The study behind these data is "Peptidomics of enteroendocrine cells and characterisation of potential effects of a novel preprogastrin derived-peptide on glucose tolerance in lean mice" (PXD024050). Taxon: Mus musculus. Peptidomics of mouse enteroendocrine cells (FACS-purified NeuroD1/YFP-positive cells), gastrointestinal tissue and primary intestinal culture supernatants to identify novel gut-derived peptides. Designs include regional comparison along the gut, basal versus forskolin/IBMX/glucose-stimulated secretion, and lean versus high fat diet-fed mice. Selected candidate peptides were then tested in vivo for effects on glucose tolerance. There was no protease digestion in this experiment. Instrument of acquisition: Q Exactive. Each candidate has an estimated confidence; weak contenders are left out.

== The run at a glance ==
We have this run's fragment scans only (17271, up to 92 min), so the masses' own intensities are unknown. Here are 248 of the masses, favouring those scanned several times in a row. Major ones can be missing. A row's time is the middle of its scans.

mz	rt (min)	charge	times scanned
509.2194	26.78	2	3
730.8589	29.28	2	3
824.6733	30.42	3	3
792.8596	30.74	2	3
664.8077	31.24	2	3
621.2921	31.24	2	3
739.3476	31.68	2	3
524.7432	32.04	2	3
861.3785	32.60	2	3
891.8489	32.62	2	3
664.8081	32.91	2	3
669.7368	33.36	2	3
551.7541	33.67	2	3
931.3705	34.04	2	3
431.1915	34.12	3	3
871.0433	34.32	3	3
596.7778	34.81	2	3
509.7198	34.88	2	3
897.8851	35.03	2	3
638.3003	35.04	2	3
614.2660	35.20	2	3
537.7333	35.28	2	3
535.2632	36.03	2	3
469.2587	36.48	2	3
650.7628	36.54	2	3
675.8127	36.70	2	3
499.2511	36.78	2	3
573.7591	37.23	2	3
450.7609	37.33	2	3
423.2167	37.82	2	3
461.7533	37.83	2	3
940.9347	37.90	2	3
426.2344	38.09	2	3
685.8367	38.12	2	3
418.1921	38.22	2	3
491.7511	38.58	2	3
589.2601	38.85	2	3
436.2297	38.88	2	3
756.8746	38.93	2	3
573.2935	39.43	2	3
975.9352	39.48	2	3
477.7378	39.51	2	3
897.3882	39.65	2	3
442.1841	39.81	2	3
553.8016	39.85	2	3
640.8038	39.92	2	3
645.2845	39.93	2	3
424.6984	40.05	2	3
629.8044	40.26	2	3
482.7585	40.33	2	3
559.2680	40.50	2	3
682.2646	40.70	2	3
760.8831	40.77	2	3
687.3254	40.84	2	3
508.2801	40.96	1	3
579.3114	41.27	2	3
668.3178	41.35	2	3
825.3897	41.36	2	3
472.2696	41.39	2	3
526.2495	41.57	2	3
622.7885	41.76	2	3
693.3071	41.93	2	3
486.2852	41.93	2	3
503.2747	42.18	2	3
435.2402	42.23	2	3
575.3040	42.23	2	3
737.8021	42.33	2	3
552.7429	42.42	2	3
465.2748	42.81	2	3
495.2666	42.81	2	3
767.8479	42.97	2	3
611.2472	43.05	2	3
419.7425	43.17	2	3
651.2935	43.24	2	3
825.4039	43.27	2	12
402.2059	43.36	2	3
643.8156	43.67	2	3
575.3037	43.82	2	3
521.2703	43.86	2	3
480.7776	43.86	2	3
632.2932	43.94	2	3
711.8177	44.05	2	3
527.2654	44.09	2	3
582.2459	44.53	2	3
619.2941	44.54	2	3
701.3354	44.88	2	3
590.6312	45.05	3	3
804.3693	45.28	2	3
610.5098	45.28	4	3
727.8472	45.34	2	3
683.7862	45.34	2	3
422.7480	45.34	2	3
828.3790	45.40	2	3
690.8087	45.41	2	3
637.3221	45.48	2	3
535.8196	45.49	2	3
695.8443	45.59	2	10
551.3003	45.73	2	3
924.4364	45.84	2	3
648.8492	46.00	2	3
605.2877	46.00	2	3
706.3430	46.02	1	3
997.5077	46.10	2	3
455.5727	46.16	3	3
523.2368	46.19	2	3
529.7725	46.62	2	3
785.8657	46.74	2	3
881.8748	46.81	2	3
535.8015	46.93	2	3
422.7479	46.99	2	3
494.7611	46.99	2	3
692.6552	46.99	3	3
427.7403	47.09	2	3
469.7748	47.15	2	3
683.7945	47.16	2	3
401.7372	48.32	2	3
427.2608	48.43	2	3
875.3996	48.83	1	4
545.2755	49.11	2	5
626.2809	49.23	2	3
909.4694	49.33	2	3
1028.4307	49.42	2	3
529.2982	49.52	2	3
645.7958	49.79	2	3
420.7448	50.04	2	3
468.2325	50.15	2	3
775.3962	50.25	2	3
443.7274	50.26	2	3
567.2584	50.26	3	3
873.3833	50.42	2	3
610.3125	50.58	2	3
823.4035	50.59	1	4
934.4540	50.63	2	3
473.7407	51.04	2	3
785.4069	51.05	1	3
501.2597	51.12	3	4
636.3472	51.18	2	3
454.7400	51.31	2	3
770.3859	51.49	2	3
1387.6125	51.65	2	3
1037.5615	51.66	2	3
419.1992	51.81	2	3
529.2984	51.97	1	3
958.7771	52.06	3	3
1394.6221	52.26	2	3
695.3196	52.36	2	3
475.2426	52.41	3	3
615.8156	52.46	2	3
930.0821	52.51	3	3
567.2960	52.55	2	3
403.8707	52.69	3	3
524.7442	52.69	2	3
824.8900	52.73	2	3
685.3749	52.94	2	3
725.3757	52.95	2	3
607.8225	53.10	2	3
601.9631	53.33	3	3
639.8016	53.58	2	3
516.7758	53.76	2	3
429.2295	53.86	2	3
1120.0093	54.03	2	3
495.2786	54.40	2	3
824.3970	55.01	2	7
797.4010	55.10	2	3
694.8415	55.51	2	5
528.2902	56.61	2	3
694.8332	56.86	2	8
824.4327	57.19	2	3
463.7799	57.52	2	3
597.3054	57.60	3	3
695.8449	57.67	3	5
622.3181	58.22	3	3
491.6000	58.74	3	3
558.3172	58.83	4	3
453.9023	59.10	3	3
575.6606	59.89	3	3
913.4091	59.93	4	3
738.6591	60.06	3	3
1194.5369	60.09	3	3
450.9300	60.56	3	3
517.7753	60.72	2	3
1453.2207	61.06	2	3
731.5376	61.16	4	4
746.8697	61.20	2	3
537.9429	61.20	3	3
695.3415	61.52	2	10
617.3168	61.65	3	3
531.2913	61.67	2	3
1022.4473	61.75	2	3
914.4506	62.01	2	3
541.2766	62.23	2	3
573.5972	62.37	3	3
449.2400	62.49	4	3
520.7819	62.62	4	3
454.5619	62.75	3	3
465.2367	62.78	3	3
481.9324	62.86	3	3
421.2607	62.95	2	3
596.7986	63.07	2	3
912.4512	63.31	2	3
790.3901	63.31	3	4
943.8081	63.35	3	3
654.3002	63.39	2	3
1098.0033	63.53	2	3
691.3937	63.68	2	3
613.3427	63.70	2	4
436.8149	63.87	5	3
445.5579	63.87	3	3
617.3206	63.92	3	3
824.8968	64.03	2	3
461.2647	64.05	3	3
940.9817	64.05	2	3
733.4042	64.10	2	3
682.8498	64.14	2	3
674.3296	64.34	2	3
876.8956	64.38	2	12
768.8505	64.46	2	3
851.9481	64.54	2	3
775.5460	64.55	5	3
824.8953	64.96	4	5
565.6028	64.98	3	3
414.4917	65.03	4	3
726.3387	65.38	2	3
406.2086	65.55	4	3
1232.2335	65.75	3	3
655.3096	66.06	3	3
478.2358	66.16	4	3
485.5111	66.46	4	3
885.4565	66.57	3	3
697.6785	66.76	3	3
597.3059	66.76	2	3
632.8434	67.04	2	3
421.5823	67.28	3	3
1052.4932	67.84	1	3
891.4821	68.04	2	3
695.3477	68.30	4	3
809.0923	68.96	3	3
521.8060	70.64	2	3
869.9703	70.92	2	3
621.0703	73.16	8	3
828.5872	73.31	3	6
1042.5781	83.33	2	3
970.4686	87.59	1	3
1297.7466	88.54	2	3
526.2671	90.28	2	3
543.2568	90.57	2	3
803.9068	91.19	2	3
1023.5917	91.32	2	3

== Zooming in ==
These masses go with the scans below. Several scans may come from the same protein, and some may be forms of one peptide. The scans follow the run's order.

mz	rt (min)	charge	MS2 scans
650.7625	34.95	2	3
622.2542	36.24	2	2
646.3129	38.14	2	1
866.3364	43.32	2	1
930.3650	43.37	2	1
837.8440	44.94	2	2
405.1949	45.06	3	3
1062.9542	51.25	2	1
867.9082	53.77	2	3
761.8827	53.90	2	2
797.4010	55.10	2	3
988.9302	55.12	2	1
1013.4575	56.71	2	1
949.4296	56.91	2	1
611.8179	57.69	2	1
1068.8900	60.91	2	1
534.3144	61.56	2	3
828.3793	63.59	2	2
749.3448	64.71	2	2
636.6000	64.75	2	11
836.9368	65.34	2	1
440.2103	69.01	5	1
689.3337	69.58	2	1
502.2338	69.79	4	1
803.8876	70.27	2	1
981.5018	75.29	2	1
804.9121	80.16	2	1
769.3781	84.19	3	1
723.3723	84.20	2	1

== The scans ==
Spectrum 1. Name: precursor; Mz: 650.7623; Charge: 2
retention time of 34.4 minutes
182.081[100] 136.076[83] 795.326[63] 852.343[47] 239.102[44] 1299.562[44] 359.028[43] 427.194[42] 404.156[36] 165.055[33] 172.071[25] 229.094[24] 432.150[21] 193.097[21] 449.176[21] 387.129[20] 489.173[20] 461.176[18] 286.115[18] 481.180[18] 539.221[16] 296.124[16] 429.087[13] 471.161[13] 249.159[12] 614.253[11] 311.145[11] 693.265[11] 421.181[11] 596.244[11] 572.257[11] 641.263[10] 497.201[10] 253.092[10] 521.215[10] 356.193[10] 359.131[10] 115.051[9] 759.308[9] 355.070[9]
Potential peptides:
1. GGGNYGPGGSGGSGGY	secure
From: Heterogeneous nuclear ribonucleoproteins A2/B1 (Hnrnpa2b1, O88569)
Fragment assignments:
  115.051 b2
  136.076 imm. Y
  172.071 b3
  182.081 y1
  229.094 GGN internal
  239.102 y2
  286.115 b4
  296.124 y3
  421.181 a5
  432.150 b5-NH3
  449.176 b5
  489.173 b6-NH3
  497.201 y6
  641.263 y8
  795.326 y10
  852.343 y11

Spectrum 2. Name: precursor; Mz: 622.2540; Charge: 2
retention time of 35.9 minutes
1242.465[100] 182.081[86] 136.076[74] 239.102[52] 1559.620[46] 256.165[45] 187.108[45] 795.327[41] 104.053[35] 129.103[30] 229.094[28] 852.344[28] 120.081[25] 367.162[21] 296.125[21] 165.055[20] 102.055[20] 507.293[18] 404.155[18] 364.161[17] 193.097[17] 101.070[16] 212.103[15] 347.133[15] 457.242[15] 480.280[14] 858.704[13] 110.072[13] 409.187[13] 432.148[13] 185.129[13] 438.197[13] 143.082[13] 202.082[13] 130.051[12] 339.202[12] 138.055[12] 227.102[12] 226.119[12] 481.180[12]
Compared with scan 1, the neutral mass is about 57.02 Da lighter. The peaks in common include that scan's y1, y2, y3, y10 and y11. Moved by the same mass: that scan's b4 to 229.094 (b3 here).
Potential peptides:
1. GGNYGPGGSGGSGGY	probable
From: Heterogeneous nuclear ribonucleoproteins A2/B1 (Hnrnpa2b1, O88569)
Fragment assignments:
  136.076 imm. Y
  182.081 y1
  202.082 GGS internal
  212.103 GPG internal
  229.094 b3
  239.102 y2
  296.125 y3
  432.148 b5-NH3
  795.327 y10
  852.344 y11

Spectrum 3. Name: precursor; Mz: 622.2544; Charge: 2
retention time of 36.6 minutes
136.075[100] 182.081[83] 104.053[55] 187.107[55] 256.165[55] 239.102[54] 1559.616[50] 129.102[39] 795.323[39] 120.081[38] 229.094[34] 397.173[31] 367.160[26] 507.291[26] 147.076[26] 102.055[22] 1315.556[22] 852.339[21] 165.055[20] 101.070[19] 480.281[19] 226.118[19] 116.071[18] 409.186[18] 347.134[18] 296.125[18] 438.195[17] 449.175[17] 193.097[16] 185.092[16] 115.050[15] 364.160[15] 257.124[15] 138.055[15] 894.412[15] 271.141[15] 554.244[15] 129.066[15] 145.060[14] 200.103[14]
Same precursor as scan 2. Shared peaks include scan 2's b3, y1, y2, y3, y10 and y11.
Potential peptides:
1. GGNYGPGGSGGSGGY	secure
From: Heterogeneous nuclear ribonucleoproteins A2/B1 (Hnrnpa2b1, O88569)
Fragment assignments:
  115.050 b2
  136.075 imm. Y
  182.081 y1
  229.094 b3
  239.102 y2
  296.125 y3
  449.175 b5
  795.323 y10
  852.339 y11

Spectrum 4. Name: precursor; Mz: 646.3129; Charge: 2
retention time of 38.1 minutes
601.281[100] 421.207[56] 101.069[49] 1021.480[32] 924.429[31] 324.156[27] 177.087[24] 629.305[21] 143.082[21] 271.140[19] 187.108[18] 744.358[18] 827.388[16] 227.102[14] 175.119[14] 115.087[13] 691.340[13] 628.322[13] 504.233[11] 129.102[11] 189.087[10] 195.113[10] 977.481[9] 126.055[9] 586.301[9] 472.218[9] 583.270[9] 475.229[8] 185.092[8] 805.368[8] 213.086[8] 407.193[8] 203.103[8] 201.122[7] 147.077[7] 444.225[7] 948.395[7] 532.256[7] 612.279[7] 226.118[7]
Potential peptides:
1. AAQPPPEPPETSA	secure
From: Heterogeneous nuclear ribonucleoprotein U-like protein 2 (Hnrnpul2, Q00PI9)
Fragment assignments:
  101.069 imm. Q
  115.087 a2
  143.082 b2
  177.087 y2
  189.087 TS internal
  195.113 PP internal
  226.118 QP internal
  227.102 PE internal
  271.140 b3
  324.156 PPE internal
  421.207 PPPE internal
  504.233 y5
  583.270 y6-H2O
  601.281 y6
  691.340 b7
  924.429 y9
  1021.480 y10

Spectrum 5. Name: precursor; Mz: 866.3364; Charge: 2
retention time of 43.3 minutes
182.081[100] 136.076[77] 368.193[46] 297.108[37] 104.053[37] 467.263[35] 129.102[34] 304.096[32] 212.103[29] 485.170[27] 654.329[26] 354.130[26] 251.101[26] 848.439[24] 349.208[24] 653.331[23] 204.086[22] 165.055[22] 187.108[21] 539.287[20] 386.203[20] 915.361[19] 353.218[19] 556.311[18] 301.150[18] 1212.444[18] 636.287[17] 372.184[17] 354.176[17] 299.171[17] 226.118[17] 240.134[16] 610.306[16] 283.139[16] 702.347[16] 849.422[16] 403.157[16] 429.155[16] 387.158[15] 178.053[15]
Potential peptides:
1. YGPNSGGGNGAGGGGSMGDY	uncertain
From: Alpha-actinin-4 (Actn4, P57780), if the peptide is right
Fragment assignments:
  104.053 imm. M
  136.076 imm. Y
  182.081 y1
  297.108 y2
  304.096 MGD internal
  354.130 y3
  485.170 y4
  915.361 b11-NH3

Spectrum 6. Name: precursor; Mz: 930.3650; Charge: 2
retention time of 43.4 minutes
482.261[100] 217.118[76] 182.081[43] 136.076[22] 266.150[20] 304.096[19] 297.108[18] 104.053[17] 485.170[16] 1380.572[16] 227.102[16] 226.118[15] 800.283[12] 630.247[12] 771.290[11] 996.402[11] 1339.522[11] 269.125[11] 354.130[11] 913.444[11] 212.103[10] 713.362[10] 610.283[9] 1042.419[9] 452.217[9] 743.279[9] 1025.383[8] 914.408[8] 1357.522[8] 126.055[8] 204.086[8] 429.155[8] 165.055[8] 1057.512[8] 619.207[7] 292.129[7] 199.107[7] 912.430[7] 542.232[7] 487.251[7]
Potential peptides:
1. QYGPNSGGGNGAGGGGSMGDY	probable
From: Alpha-actinin-4 (Actn4, P57780)
Fragment assignments:
  104.053 imm. M
  136.076 imm. Y
  182.081 y1
  269.125 GPN internal
  292.129 b2
  297.108 y2
  304.096 MGD internal
  354.130 y3
  485.170 y4
  542.232 b5-H2O
  630.247 b6-NH3
  800.283 y9

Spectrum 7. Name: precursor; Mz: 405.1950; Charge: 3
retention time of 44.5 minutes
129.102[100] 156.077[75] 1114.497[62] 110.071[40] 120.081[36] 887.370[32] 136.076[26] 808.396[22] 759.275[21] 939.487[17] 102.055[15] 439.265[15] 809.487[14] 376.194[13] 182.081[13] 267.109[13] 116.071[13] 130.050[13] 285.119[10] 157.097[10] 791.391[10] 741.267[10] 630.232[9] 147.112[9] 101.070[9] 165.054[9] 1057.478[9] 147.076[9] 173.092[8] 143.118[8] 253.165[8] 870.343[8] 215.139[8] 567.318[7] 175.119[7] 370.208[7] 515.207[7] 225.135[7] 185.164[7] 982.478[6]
Potential peptides:
1. VGGIKEDTEEH	secure
From: Heterogeneous nuclear ribonucleoproteins A2/B1 (Hnrnpa2b1, O88569) (or a close relative)
Fragment assignments:
  102.055 imm. E
  110.071 imm. H
  129.102 a2
  156.077 y1
  157.097 b2
  267.109 y2-H2O
  285.119 y2
  515.207 y4
  630.232 y5
  741.267 y6-H2O
  759.275 y6
  870.343 y7-NH3
  887.370 y7
  1057.478 y9
  1114.497 y10

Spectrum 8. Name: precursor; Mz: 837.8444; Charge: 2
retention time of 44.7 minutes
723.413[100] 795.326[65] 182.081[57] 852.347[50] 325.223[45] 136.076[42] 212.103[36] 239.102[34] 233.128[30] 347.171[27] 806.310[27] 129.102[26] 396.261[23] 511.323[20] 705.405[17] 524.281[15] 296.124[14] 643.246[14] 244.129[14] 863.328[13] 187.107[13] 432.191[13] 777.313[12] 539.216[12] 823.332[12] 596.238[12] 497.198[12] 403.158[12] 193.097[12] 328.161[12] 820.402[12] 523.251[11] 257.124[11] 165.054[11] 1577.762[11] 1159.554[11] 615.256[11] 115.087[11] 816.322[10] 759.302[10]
Relative to scan 1, the neutral mass is about 374.16 Da heavier. The peaks in common include that scan's y1, y2, y3, y6, y10 and y11. Moved by the same mass: that scan's b5 to 823.332 (b9 here).
Potential peptides:
1. GGPYGGGNYGPGGSGGSGGY	probable
From: Heterogeneous nuclear ribonucleoproteins A2/B1 (Hnrnpa2b1, O88569)
Fragment assignments:
  136.076 imm. Y
  182.081 y1
  212.103 b3
  239.102 y2
  296.124 y3
  432.191 b5
  497.198 y6
  643.246 b8-NH3
  777.313 y10-H2O
  795.326 y10
  806.310 b9-NH3
  823.332 b9
  852.347 y11
  863.328 b10-NH3

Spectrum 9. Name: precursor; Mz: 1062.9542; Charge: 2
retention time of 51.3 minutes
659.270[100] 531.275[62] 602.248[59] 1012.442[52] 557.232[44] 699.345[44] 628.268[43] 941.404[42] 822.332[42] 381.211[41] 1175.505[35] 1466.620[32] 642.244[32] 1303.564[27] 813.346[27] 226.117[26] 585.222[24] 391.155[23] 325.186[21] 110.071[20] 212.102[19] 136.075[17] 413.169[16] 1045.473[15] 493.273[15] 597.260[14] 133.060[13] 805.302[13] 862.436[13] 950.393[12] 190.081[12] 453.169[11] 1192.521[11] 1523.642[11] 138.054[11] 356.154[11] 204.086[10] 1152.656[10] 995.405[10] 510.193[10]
Potential peptides:
1. [Acetyl]-VDYHAANQAYQYGPNSGGGN	secure
From: Alpha-actinin-4 (Actn4, P57780)
Fragment assignments:
  110.071 imm. H
  133.060 y1
  136.075 imm. Y
  190.081 y2
  212.102 PN internal
  356.154 GPNS internal
  391.155 y5
  557.232 b4
  585.222 y7-NH3
  602.248 y7
  628.268 b5
  642.244 y8-NH3
  659.270 y8
  805.302 y9-NH3
  813.346 b7
  822.332 y9
  941.404 b8
  950.393 y10
  1012.442 b9
  1175.505 b10
  1303.564 b11
  1466.620 b12
  1523.642 b13

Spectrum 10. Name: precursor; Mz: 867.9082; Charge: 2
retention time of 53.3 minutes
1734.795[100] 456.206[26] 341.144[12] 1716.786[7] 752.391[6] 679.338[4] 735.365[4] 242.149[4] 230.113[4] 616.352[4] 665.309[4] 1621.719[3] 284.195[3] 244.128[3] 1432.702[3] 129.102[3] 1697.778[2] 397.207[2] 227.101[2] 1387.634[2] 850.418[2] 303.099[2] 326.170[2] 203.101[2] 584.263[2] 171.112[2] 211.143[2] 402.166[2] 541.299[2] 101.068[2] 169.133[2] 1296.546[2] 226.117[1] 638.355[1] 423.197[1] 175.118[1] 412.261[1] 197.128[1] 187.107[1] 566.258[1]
Potential peptides:
1. IPVEATGNNC[Carbamidomethyl]PPHIES	probable
From: ATP-dependent RNA helicase DDX3X (Ddx3x, Q62167) (or a close relative)
Fragment assignments:
  211.143 b2
  679.338 y6
  1296.546 y12
  1387.634 b13
  1621.719 y15
  1734.795 p

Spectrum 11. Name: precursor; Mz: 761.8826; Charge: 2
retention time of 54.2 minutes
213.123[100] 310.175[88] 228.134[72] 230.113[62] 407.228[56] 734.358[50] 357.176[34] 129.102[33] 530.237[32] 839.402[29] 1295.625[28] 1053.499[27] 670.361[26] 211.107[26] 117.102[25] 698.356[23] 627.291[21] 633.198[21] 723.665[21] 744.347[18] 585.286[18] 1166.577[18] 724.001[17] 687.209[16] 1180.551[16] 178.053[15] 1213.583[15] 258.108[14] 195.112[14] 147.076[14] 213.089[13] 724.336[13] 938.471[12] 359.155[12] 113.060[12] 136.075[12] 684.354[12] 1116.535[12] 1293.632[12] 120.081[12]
Potential peptides:
1. VQELDVKC[Carbamidomethyl]SGPPPP	secure
From: Ig-like domain-containing protein (Q9DCD9)
Fragment assignments:
  195.112 y2-H2O
  211.107 b2-NH3
  213.123 y2
  228.134 b2
  230.113 QE-CO internal
  258.108 QE internal
  310.175 y3
  357.176 b3
  407.228 y4
  585.286 b5
  684.354 b6
  839.402 y8
  938.471 y9
  1053.499 y10
  1116.535 b10
  1166.577 y11
  1213.583 b11
  1295.625 y12

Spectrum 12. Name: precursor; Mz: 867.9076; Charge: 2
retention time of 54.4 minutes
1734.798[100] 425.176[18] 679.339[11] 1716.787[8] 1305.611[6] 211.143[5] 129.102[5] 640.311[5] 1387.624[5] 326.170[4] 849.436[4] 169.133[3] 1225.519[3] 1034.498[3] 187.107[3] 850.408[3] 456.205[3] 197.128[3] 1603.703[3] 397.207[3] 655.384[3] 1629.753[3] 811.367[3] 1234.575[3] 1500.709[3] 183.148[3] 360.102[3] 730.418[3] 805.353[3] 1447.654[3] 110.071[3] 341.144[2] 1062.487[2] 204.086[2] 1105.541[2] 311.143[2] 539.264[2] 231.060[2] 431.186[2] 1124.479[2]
The same precursor as scan 10. The peaks in common include scan 10's b2, b13 and y6.
Potential peptides:
1. IPVEATGNNC[Carbamidomethyl]PPHIES	secure
From: ATP-dependent RNA helicase DDX3X (Ddx3x, Q62167) (or a close relative)
Fragment assignments:
  110.071 imm. H
  183.148 a2
  211.143 b2
  679.339 y6
  811.367 y15 2+
  1124.479 y10
  1225.519 y11
  1387.624 b13
  1500.709 b14
  1603.703 y15-H2O
  1629.753 b15
  1734.798 p

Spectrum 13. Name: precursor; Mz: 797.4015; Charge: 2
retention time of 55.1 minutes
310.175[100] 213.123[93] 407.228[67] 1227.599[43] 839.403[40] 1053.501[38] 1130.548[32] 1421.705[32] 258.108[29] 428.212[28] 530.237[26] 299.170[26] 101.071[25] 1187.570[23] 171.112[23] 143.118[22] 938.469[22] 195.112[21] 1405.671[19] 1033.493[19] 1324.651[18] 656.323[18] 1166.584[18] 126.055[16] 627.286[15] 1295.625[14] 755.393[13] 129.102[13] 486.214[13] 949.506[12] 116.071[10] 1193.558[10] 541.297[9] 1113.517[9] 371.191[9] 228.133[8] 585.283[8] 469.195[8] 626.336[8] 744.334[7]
Relative to scan 11, this peptide measures about 71.04 Da heavier. The peaks in common include scan 11's y2, y3, y4, y8, y9, y10, y11 and y12. Moved by the same mass: that scan's b2 to 299.170 (b3 here), b3 to 428.212 (b4 here), b5 to 656.323 (b6 here), b6 to 755.393 (b7 here), b10 to 1187.570 (b11 here).
Potential peptides:
1. AVQELDVKC[Carbamidomethyl]SGPPPP	secure
From: Ig-like domain-containing protein (Q9DCD9)
Fragment assignments:
  101.071 imm. Q
  116.071 y1
  143.118 a2
  171.112 b2
  195.112 y2-H2O
  213.123 y2
  228.133 VQ internal
  258.108 QE internal
  299.170 b3
  310.175 y3
  371.191 QEL internal
  407.228 y4
  428.212 b4
  486.214 QELD internal
  541.297 b5
  585.283 b11-H2O 2+
  656.323 b6
  755.393 b7
  839.403 y8
  938.469 y9
  1053.501 y10
  1113.517 b10-NH3
  1130.548 b10
  1166.584 y11
  1187.570 b11
  1295.625 y12
  1405.671 y13-H2O

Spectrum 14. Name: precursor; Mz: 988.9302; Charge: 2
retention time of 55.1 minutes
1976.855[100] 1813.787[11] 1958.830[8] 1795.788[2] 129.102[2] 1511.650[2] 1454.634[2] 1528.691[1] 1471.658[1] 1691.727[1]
Potential peptides:
1. GGGNYGPGGSGGSGGYGGRSRY	uncertain
From: Heterogeneous nuclear ribonucleoproteins A2/B1 (Hnrnpa2b1, O88569), if the peptide is right
Fragment assignments:
  1454.634 y16-NH3
  1471.658 y16
  1511.650 y17-NH3
  1528.691 y17
  1691.727 y18
  1795.788 b21
  1976.855 p

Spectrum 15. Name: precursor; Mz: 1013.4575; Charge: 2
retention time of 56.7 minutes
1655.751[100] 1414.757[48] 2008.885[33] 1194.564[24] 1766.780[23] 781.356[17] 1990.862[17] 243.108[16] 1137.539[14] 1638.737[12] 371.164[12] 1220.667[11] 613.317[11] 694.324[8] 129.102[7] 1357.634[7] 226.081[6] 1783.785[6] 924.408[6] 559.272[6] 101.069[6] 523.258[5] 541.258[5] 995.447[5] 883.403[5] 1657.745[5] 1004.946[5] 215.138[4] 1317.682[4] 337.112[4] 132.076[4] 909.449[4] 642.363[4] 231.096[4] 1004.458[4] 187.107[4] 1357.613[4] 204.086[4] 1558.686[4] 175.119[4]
Potential peptides:
1. NQQPSNYGPMKSGNFGGSR	probable
From: Heterogeneous nuclear ribonucleoproteins A2/B1 (Hnrnpa2b1, O88569)
Fragment assignments:
  175.119 y1
  226.081 b2-NH3
  243.108 b2
  371.164 b3
  523.258 y5
  694.324 y7
  781.356 y8
  883.403 y17-H2O 2+
  909.449 y9
  1004.458 p-H2O 2+
  1004.946 p-NH3 2+
  1137.539 y11
  1194.564 y12
  1357.634 y13
  1558.686 y15
  1638.737 y16-NH3
  1655.751 y16
  1766.780 y17-NH3
  1783.785 y17

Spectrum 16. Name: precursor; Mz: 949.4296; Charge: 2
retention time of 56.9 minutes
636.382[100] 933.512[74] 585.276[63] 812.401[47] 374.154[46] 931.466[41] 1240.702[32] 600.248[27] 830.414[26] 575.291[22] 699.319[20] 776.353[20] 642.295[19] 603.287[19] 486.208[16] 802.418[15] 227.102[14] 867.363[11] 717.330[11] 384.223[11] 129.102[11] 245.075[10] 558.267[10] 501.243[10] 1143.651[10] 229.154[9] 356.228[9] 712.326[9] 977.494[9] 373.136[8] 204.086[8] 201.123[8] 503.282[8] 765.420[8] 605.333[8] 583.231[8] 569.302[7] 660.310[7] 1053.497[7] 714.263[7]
Potential peptides:
1. EVDEQMLNVQNKNSSY	uncertain
From: Tubulin beta-4B chain (Tubb4b, P68372) (or a close relative), if the peptide is right
Fragment assignments:
  201.123 a2
  575.291 y10-NH3 2+
  583.231 b5-H2O
  712.326 y6
  714.263 b6-H2O
  1053.497 y9

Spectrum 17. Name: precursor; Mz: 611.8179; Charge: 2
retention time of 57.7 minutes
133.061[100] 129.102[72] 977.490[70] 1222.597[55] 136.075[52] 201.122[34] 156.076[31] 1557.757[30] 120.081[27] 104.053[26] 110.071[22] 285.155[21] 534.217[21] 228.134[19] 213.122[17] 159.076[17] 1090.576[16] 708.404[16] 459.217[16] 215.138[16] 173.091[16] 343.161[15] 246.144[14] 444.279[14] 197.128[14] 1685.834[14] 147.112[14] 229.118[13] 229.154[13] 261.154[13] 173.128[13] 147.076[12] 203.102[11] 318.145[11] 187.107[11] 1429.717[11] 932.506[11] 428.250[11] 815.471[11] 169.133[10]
Potential peptides:
1. KLTTPTYGDLN	probable
From: Tubulin beta-4B chain (Tubb4b, P68372) (or a close relative)
Fragment assignments:
  133.061 y1
  136.075 imm. Y
  228.134 y2-H2O
  229.118 y2-NH3
  246.144 y2
  343.161 y3-H2O
  444.279 b4
  534.217 PTYGD internal
  977.490 b9
  1090.576 b10

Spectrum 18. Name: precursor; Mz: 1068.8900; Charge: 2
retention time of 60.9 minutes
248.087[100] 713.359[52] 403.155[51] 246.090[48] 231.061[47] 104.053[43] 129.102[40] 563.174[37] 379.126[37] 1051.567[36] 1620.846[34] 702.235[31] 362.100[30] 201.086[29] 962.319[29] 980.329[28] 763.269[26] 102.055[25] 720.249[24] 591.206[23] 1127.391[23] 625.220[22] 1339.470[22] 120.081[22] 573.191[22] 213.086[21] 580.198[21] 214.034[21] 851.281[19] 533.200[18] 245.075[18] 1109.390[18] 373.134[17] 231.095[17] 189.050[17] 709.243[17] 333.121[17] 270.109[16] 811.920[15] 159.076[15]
Potential peptides:
1. TGEGMDEMEFTEAESNMND	secure
From: Tubulin beta-4B chain (Tubb4b, P68372) (or a close relative)
Fragment assignments:
  102.055 imm. E
  104.053 imm. M
  120.081 imm. F
  159.076 b2
  201.086 EA internal
  213.086 TE-H2O internal
  231.061 y2-NH3
  231.095 TE internal
  245.075 DE internal
  246.090 NM internal
  248.087 y2
  270.109 b3-H2O
  333.121 SNM internal
  362.100 y3-NH3
  379.126 y3
  563.174 y5-NH3
  573.191 b6-H2O
  580.198 y5
  591.206 b6
  702.235 b7-H2O
  709.243 y6
  720.249 b7
  851.281 b8
  962.319 b9-H2O
  980.329 b9
  1109.390 b10-H2O
  1127.391 b10
  1339.470 b12-H2O

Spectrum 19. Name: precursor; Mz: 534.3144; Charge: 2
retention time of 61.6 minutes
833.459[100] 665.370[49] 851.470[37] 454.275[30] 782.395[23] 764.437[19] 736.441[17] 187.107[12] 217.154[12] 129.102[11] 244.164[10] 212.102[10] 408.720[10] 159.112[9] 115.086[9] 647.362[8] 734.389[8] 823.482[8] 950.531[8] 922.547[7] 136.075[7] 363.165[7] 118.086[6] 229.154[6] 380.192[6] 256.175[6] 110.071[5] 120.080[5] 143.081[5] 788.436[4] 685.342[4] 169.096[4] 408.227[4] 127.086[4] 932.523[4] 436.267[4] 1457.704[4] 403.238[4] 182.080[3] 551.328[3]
Potential peptides:
1. RVPTPNVSVV	probable
From: Glyceraldehyde-3-phosphate dehydrogenase (Gapdh, P16858) (or a close relative)
Fragment assignments:
  118.086 y1
  159.112 VS-CO internal
  169.096 VS-H2O internal
  187.107 VS internal
  212.102 PN internal
  217.154 y2
  256.175 b2
  436.267 b4-H2O
  454.275 b4
  551.328 b5
  647.362 b6-H2O
  665.370 b6
  736.441 a7
  764.437 b7
  833.459 b8-H2O
  851.470 b8
  922.547 a9
  932.523 b9-H2O
  950.531 b9

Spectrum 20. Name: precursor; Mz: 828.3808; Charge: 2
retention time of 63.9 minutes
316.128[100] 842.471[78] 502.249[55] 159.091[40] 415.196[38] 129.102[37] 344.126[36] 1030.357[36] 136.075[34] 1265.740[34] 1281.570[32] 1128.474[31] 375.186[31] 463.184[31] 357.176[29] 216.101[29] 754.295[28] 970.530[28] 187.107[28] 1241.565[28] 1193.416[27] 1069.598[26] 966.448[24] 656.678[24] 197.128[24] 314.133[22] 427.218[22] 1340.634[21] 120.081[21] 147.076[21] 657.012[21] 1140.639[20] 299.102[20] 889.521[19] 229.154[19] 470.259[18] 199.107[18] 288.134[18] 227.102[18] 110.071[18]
Potential peptides:
1. WEVISDEHGIDPTGT	probable
From: Tubulin beta-4B chain (Tubb4b, P68372) (or a close relative)
Fragment assignments:
  110.071 imm. H
  159.091 imm. W
  288.134 a2
  314.133 DPT internal
  316.128 b2
  357.176 y4-H2O
  375.186 y4
  415.196 b3
  427.218 IDPT internal
  1128.474 y11
  1241.565 y12
  1281.570 b11
  1340.634 y13

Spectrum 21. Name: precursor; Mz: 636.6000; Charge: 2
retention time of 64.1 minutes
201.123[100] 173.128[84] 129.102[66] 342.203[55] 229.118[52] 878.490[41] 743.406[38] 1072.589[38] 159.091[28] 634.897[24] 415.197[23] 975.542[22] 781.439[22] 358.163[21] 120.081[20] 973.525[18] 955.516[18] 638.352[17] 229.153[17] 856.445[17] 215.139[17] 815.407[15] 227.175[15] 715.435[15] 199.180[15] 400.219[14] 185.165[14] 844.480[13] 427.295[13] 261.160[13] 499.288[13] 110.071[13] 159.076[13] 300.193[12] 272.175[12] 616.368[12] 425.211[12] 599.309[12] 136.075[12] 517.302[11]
Potential peptides: no peptide assigned
Seems to contain ions of: TVVEEVVDGKVV (2+), giving b2 201.123, b3 300.193, y5 517.302, y6 616.368, y7 715.435, y8 844.480, y9 973.525, y10 1072.589

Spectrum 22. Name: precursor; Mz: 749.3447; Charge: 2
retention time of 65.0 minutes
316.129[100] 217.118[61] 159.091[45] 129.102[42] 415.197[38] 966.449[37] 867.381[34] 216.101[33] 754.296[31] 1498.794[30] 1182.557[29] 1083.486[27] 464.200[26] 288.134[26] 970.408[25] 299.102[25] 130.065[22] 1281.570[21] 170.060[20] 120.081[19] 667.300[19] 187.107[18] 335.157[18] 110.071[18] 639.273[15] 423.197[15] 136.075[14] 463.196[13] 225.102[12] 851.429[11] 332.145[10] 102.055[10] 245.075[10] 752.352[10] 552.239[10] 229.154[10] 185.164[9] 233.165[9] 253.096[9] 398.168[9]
Compared with scan 20, the neutral mass is about 158.07 Da lighter. Recurring here: that scan's b2, b3 and b11. Shifted by that mass: scan 20's y4 to 217.118 (y2 here), y11 to 970.408 (y9 here), y12 to 1083.486 (y10 here), y13 to 1182.557 (y11 here).
Potential peptides:
1. WEVISDEHGIDPT	probable
From: Tubulin beta-4B chain (Tubb4b, P68372) (or a close relative)
Fragment assignments:
  102.055 y1-H2O
  110.071 imm. H
  159.091 imm. W
  217.118 y2
  245.075 DE internal
  288.134 a2
  316.129 b2
  332.145 y3
  415.197 b3
  423.197 HGID internal
  970.408 y9
  1083.486 y10
  1182.557 y11
  1281.570 b11

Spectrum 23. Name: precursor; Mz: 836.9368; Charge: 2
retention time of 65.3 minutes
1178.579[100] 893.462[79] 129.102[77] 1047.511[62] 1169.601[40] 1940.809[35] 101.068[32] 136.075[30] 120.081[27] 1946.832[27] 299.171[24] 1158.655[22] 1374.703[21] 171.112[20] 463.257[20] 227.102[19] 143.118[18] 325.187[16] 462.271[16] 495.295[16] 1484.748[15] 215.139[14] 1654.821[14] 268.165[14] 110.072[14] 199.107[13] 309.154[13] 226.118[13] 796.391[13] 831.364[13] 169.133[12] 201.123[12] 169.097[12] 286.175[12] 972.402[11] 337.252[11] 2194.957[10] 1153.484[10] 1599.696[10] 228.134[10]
Potential peptides:
1. AVQPVPGMPPMPQAPR	probable
From: U1 small nuclear ribonucleoprotein A (Snrpa, Q62189)
Fragment assignments:
  143.118 a2
  171.112 b2
  299.171 b3
  325.187 VQP internal
  495.295 b5
  893.462 y8
  1178.579 y11
  1374.703 y13

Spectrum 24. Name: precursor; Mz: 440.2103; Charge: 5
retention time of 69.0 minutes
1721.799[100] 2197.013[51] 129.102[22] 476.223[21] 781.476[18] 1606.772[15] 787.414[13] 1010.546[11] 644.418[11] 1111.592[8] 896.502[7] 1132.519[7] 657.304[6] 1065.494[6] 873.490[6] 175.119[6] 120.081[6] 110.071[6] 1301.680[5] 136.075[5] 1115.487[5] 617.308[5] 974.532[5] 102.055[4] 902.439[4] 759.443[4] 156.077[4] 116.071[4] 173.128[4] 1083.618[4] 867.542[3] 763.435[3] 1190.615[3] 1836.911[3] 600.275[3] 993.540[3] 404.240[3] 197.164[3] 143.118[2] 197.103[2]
Potential peptides:
1. GRFDDRGRGDYDGIGGRGDR	probable
From: ATP-dependent RNA helicase DDX3X (Ddx3x, Q62167)
Fragment assignments:
  120.081 imm. F
  136.075 imm. Y
  175.119 y1
  197.103 b2-NH3
  476.223 b4
  617.308 y6
  787.414 y8
  902.439 y9
  1065.494 y10
  1115.487 b10-NH3
  1132.519 b10
  1606.772 y15
  1721.799 y16
  2197.013 p
Likely interfering peptide: KIVDGRVVSETNDTRVLRH (5+), giving y1 156.077, y6 781.476, b8 867.542, y7 896.502, y8 1010.546, b10 1083.618, y9 1111.592

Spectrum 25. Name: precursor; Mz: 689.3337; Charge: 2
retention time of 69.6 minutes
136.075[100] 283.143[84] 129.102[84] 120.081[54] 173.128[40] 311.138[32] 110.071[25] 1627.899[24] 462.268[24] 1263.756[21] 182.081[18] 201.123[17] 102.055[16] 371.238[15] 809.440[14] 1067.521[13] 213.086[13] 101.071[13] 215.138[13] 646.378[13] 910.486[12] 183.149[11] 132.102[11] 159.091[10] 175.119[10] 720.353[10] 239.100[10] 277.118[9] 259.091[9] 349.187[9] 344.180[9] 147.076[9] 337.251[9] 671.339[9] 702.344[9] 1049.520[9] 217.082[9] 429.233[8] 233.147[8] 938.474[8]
Potential peptides:
1. YFEEYGKIDTI	secure
From: Heterogeneous nuclear ribonucleoproteins A2/B1 (Hnrnpa2b1, O88569)
Fragment assignments:
  102.055 imm. E
  120.081 imm. F
  132.102 y1
  136.075 imm. Y
  215.138 y2-H2O
  217.082 DT internal
  233.147 y2
  259.091 EE internal
  277.118 FE internal
  283.143 a2
  311.138 b2
  349.187 YGK internal
  462.268 YGKI internal
  646.378 y6
  809.440 y7
  938.474 y8
  1049.520 y9-H2O
  1067.521 y9

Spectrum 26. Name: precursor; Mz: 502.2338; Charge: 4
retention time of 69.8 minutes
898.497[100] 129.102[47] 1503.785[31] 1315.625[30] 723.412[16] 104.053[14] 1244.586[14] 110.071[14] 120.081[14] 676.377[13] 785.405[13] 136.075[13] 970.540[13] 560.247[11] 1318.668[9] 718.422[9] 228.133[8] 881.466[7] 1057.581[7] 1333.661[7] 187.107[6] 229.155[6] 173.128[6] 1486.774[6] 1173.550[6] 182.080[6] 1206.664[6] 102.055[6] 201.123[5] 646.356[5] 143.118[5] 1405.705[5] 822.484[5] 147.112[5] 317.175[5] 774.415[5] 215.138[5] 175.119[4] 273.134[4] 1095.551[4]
Potential peptides:
1. DAKNMMAAC[Carbamidomethyl]DPRHGRYL	probable
From: Tubulin beta-4B chain (Tubb4b, P68372) (or a close relative)
Fragment assignments:
  104.053 imm. M
  110.071 imm. H
  136.075 imm. Y
  560.247 b5
  881.466 y7-NH3
  898.497 y7
  1173.550 y9
  1244.586 y10
  1315.625 y11

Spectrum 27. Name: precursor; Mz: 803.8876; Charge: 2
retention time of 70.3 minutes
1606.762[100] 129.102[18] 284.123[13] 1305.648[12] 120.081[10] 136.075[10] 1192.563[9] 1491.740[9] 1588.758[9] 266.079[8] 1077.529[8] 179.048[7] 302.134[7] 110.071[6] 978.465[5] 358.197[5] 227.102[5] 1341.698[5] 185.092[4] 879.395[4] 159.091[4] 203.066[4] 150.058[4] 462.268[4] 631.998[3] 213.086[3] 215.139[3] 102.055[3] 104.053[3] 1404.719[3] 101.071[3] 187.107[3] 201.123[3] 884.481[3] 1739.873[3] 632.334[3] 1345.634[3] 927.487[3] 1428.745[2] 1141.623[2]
Potential peptides:
1. DSVLDVVRKEAESC[Carbamidomethyl]	secure
From: Tubulin beta-4B chain (Tubb4b, P68372) (or a close relative)
Fragment assignments:
  102.055 imm. E
  179.048 y1
  203.066 b2
  266.079 y2
  284.123 b3-H2O
  302.134 b3
  879.395 y7
  884.481 b8
  978.465 y8
  1077.529 y9
  1141.623 b10
  1192.563 y10
  1305.648 y11
  1341.698 b12
  1404.719 y12
  1428.745 b13
  1491.740 y13
  1606.762 p

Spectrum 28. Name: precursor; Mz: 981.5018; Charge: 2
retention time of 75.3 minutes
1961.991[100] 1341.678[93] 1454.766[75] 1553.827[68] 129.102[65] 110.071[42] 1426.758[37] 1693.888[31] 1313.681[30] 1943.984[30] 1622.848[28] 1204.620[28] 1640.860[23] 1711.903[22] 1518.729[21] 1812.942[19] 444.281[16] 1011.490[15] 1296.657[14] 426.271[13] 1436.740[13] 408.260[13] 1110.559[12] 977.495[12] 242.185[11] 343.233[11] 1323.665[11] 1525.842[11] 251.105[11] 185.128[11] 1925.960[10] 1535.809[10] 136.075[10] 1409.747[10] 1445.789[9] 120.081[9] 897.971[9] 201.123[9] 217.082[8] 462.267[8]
Potential peptides:
1. KLTTPTYGDLNHLVSATM	secure
From: Tubulin beta-4B chain (Tubb4b, P68372) (or a close relative)
Fragment assignments:
  110.071 imm. H
  136.075 imm. Y
  242.185 b2
  251.105 y2
  343.233 b3
  426.271 b4-H2O
  444.281 b4
  897.971 b17-H2O 2+
  977.495 b9
  1204.620 b11
  1313.681 a12
  1323.665 b12-H2O
  1341.678 b12
  1426.758 a13
  1436.740 b13-H2O
  1454.766 b13
  1518.729 y14
  1525.842 a14
  1535.809 b14-H2O
  1553.827 b14
  1622.848 b15-H2O
  1640.860 b15
  1693.888 b16-H2O
  1711.903 b16
  1812.942 b17
  1961.991 p

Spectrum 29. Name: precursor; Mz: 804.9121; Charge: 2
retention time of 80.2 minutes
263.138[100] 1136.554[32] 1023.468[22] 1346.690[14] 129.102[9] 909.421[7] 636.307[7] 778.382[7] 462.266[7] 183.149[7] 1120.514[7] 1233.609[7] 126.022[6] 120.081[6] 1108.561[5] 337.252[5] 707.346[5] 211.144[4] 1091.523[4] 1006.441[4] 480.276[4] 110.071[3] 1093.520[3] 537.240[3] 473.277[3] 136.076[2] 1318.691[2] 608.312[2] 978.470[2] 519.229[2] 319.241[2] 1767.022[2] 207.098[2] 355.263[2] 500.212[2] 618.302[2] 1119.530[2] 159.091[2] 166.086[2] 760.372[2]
Potential peptides:
1. SAGPSHVAAMNIPIPF	secure
From: Regulator of nonsense transcripts 1 (Upf1, Q9EPU0)
Fragment assignments:
  110.071 imm. H
  120.081 imm. F
  166.086 y1
  183.149 IP-CO internal
  211.144 IP internal
  263.138 y2
  473.277 y4
  519.229 b6-H2O
  537.240 b6
  608.312 a7
  618.302 b7-H2O
  636.307 b7
  707.346 b8
  760.372 b9-H2O
  778.382 b9
  909.421 b10
  1006.441 b11-NH3
  1023.468 b11
  1108.561 a12
  1119.530 b12-NH3
  1136.554 b12
  1233.609 b13
  1318.691 a14
  1346.690 b14

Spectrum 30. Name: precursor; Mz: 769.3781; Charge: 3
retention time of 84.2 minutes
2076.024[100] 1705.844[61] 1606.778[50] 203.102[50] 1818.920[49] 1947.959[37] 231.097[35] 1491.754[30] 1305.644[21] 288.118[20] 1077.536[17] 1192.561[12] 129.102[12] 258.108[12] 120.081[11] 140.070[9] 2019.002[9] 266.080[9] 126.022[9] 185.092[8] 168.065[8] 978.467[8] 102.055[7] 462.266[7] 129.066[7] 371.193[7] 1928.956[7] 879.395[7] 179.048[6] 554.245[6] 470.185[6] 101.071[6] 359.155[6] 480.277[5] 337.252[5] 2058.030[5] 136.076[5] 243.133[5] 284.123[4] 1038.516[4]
Compared with scan 27, the neutral mass is about 699.35 Da heavier. Recurring here: scan 27's y1, y2, y7, y8, y9, y10, y11 and y13.
Potential peptides:
1. TEGAELVDSVLDVVRKEAESC[Carbamidomethyl]	secure
From: Tubulin beta-4B chain (Tubb4b, P68372) (or a close relative)
Fragment assignments:
  101.071 GA-CO internal
  102.055 imm. E
  129.066 GA internal
  179.048 y1
  203.102 a2
  231.097 b2
  243.133 EL internal
  258.108 EGA internal
  266.080 y2
  288.118 b3
  359.155 b4
  371.193 GAEL internal
  470.185 b5-H2O
  879.395 y7
  978.467 y8
  1038.516 y19 2+
  1077.536 y9
  1192.561 y10
  1305.644 y11
  1491.754 y13
  1606.778 y14
  1705.844 y15
  1818.920 y16
  1947.959 y17
  2019.002 y18
  2058.030 y19-H2O
  2076.024 y19

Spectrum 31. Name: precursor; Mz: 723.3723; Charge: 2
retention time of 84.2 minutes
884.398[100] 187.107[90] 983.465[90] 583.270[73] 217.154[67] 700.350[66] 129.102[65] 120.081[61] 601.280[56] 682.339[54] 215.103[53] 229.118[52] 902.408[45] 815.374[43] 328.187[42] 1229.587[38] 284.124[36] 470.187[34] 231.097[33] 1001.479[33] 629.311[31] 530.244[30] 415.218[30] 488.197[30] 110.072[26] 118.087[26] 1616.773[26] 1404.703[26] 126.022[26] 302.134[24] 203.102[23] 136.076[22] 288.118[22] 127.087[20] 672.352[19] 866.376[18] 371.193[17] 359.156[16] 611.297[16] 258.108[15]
Against scan 30, the neutral mass is about 860.38 Da lighter. The peaks in common include that scan's b2, b3 and b4. Moved by the same mass: that scan's y8 to 118.087 (y1 here), y9 to 217.154 (y2 here).
Potential peptides:
1. TEGAELVDSVLDVV	secure
From: Tubulin beta-4B chain (Tubb4b, P68372) (or a close relative)
Fragment assignments:
  118.087 y1
  187.107 SV internal
  203.102 a2
  215.103 VD internal
  217.154 y2
  229.118 LD internal
  231.097 b2
  258.108 EGA internal
  284.124 VDS-H2O internal
  288.118 b3
  302.134 VDS internal
  328.187 LVD internal
  359.156 b4
  371.193 GAEL internal
  415.218 LVDS internal
  470.187 b5-H2O
  488.197 b5
  583.270 b6-H2O
  601.280 b6
  672.352 a7
  682.339 b7-H2O
  700.350 b7
  815.374 b8
  884.398 b9-H2O
  902.408 b9
  983.465 b10-H2O
  1001.479 b10
  1229.587 b12

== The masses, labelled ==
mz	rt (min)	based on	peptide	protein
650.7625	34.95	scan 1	GGGNYGPGGSGGSGGY	Hnrnpa2b1
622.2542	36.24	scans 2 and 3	GGNYGPGGSGGSGGY	Hnrnpa2b1
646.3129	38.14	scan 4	AAQPPPEPPETSA	Hnrnpul2
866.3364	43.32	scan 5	YGPNSGGGNGAGGGGSMGDY (uncertain)	Actn4, if the peptide is right
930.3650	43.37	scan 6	QYGPNSGGGNGAGGGGSMGDY	Actn4
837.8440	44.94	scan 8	GGPYGGGNYGPGGSGGSGGY	Hnrnpa2b1
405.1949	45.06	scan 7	VGGIKEDTEEH	Hnrnpa2b1 (or a close relative)
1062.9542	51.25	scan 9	[Acetyl]-VDYHAANQAYQYGPNSGGGN	Actn4
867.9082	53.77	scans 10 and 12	IPVEATGNNC[Carbamidomethyl]PPHIES	Ddx3x (or a close relative)
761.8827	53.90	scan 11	VQELDVKC[Carbamidomethyl]SGPPPP	Ig-like domain-containing protein (Q9DCD9)
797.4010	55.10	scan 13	AVQELDVKC[Carbamidomethyl]SGPPPP	Ig-like domain-containing protein (Q9DCD9)
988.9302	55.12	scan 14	GGGNYGPGGSGGSGGYGGRSRY (uncertain)	Hnrnpa2b1, if the peptide is right
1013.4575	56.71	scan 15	NQQPSNYGPMKSGNFGGSR	Hnrnpa2b1
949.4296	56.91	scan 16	EVDEQMLNVQNKNSSY (uncertain)	Tubb4b (or a close relative), if the peptide is right
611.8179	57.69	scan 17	KLTTPTYGDLN	Tubb4b (or a close relative)
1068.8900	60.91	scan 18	TGEGMDEMEFTEAESNMND	Tubb4b (or a close relative)
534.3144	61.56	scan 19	RVPTPNVSVV	Gapdh (or a close relative)
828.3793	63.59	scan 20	WEVISDEHGIDPTGT	Tubb4b (or a close relative)
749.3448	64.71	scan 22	WEVISDEHGIDPT	Tubb4b (or a close relative)
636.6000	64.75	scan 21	unknown	-
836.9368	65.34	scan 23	AVQPVPGMPPMPQAPR	Snrpa
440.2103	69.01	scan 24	GRFDDRGRGDYDGIGGRGDR	Ddx3x
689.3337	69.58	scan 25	YFEEYGKIDTI	Hnrnpa2b1
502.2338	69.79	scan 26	DAKNMMAAC[Carbamidomethyl]DPRHGRYL	Tubb4b (or a close relative)
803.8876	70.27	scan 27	DSVLDVVRKEAESC[Carbamidomethyl]	Tubb4b (or a close relative)
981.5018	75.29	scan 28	KLTTPTYGDLNHLVSATM	Tubb4b (or a close relative)
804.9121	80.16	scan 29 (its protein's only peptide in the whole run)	SAGPSHVAAMNIPIPF	Upf1 (rests on one peptide)
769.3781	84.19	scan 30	TEGAELVDSVLDVVRKEAESC[Carbamidomethyl]	Tubb4b (or a close relative)
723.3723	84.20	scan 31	TEGAELVDSVLDVV	Tubb4b (or a close relative)

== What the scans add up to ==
- Scans 1, 2, 3, 7, 8, 15 and 25: 6 peptides of Heterogeneous nuclear ribonucleoproteins A2/B1 (Hnrnpa2b1, O88569). These scans cover residues 116-126, 131-141, 307-325 and 328-347 of its 353 residues. 1 of the peptides could also come from a close relative. Scan 14 may belong here too.
- Scans 6 and 9: 2 peptides of Alpha-actinin-4 (Actn4, P57780). These scans cover residues 2-32 of its 912 residues. Scan 5 may belong here too.
- Scans 10, 12 and 24: 2 peptides of ATP-dependent RNA helicase DDX3X (Ddx3x, Q62167). These scans cover residues 94-113 and 166-181 of its 662 residues. 1 of the peptides could also come from a close relative.
- Scans 11 and 13: 2 peptides of Ig-like domain-containing protein (Q9DCD9). These scans cover residues 174-188 of its 426 residues.
- Scans 17, 18, 20, 22, 26, 27, 28, 30 and 31: 9 peptides of Tubulin beta-4B chain (Tubb4b, P68372). These scans cover residues 21-35, 107-127, 216-233, 295-311 and 399-417 of its 445 residues. Each could also come from a close relative. Scan 16 may belong here too.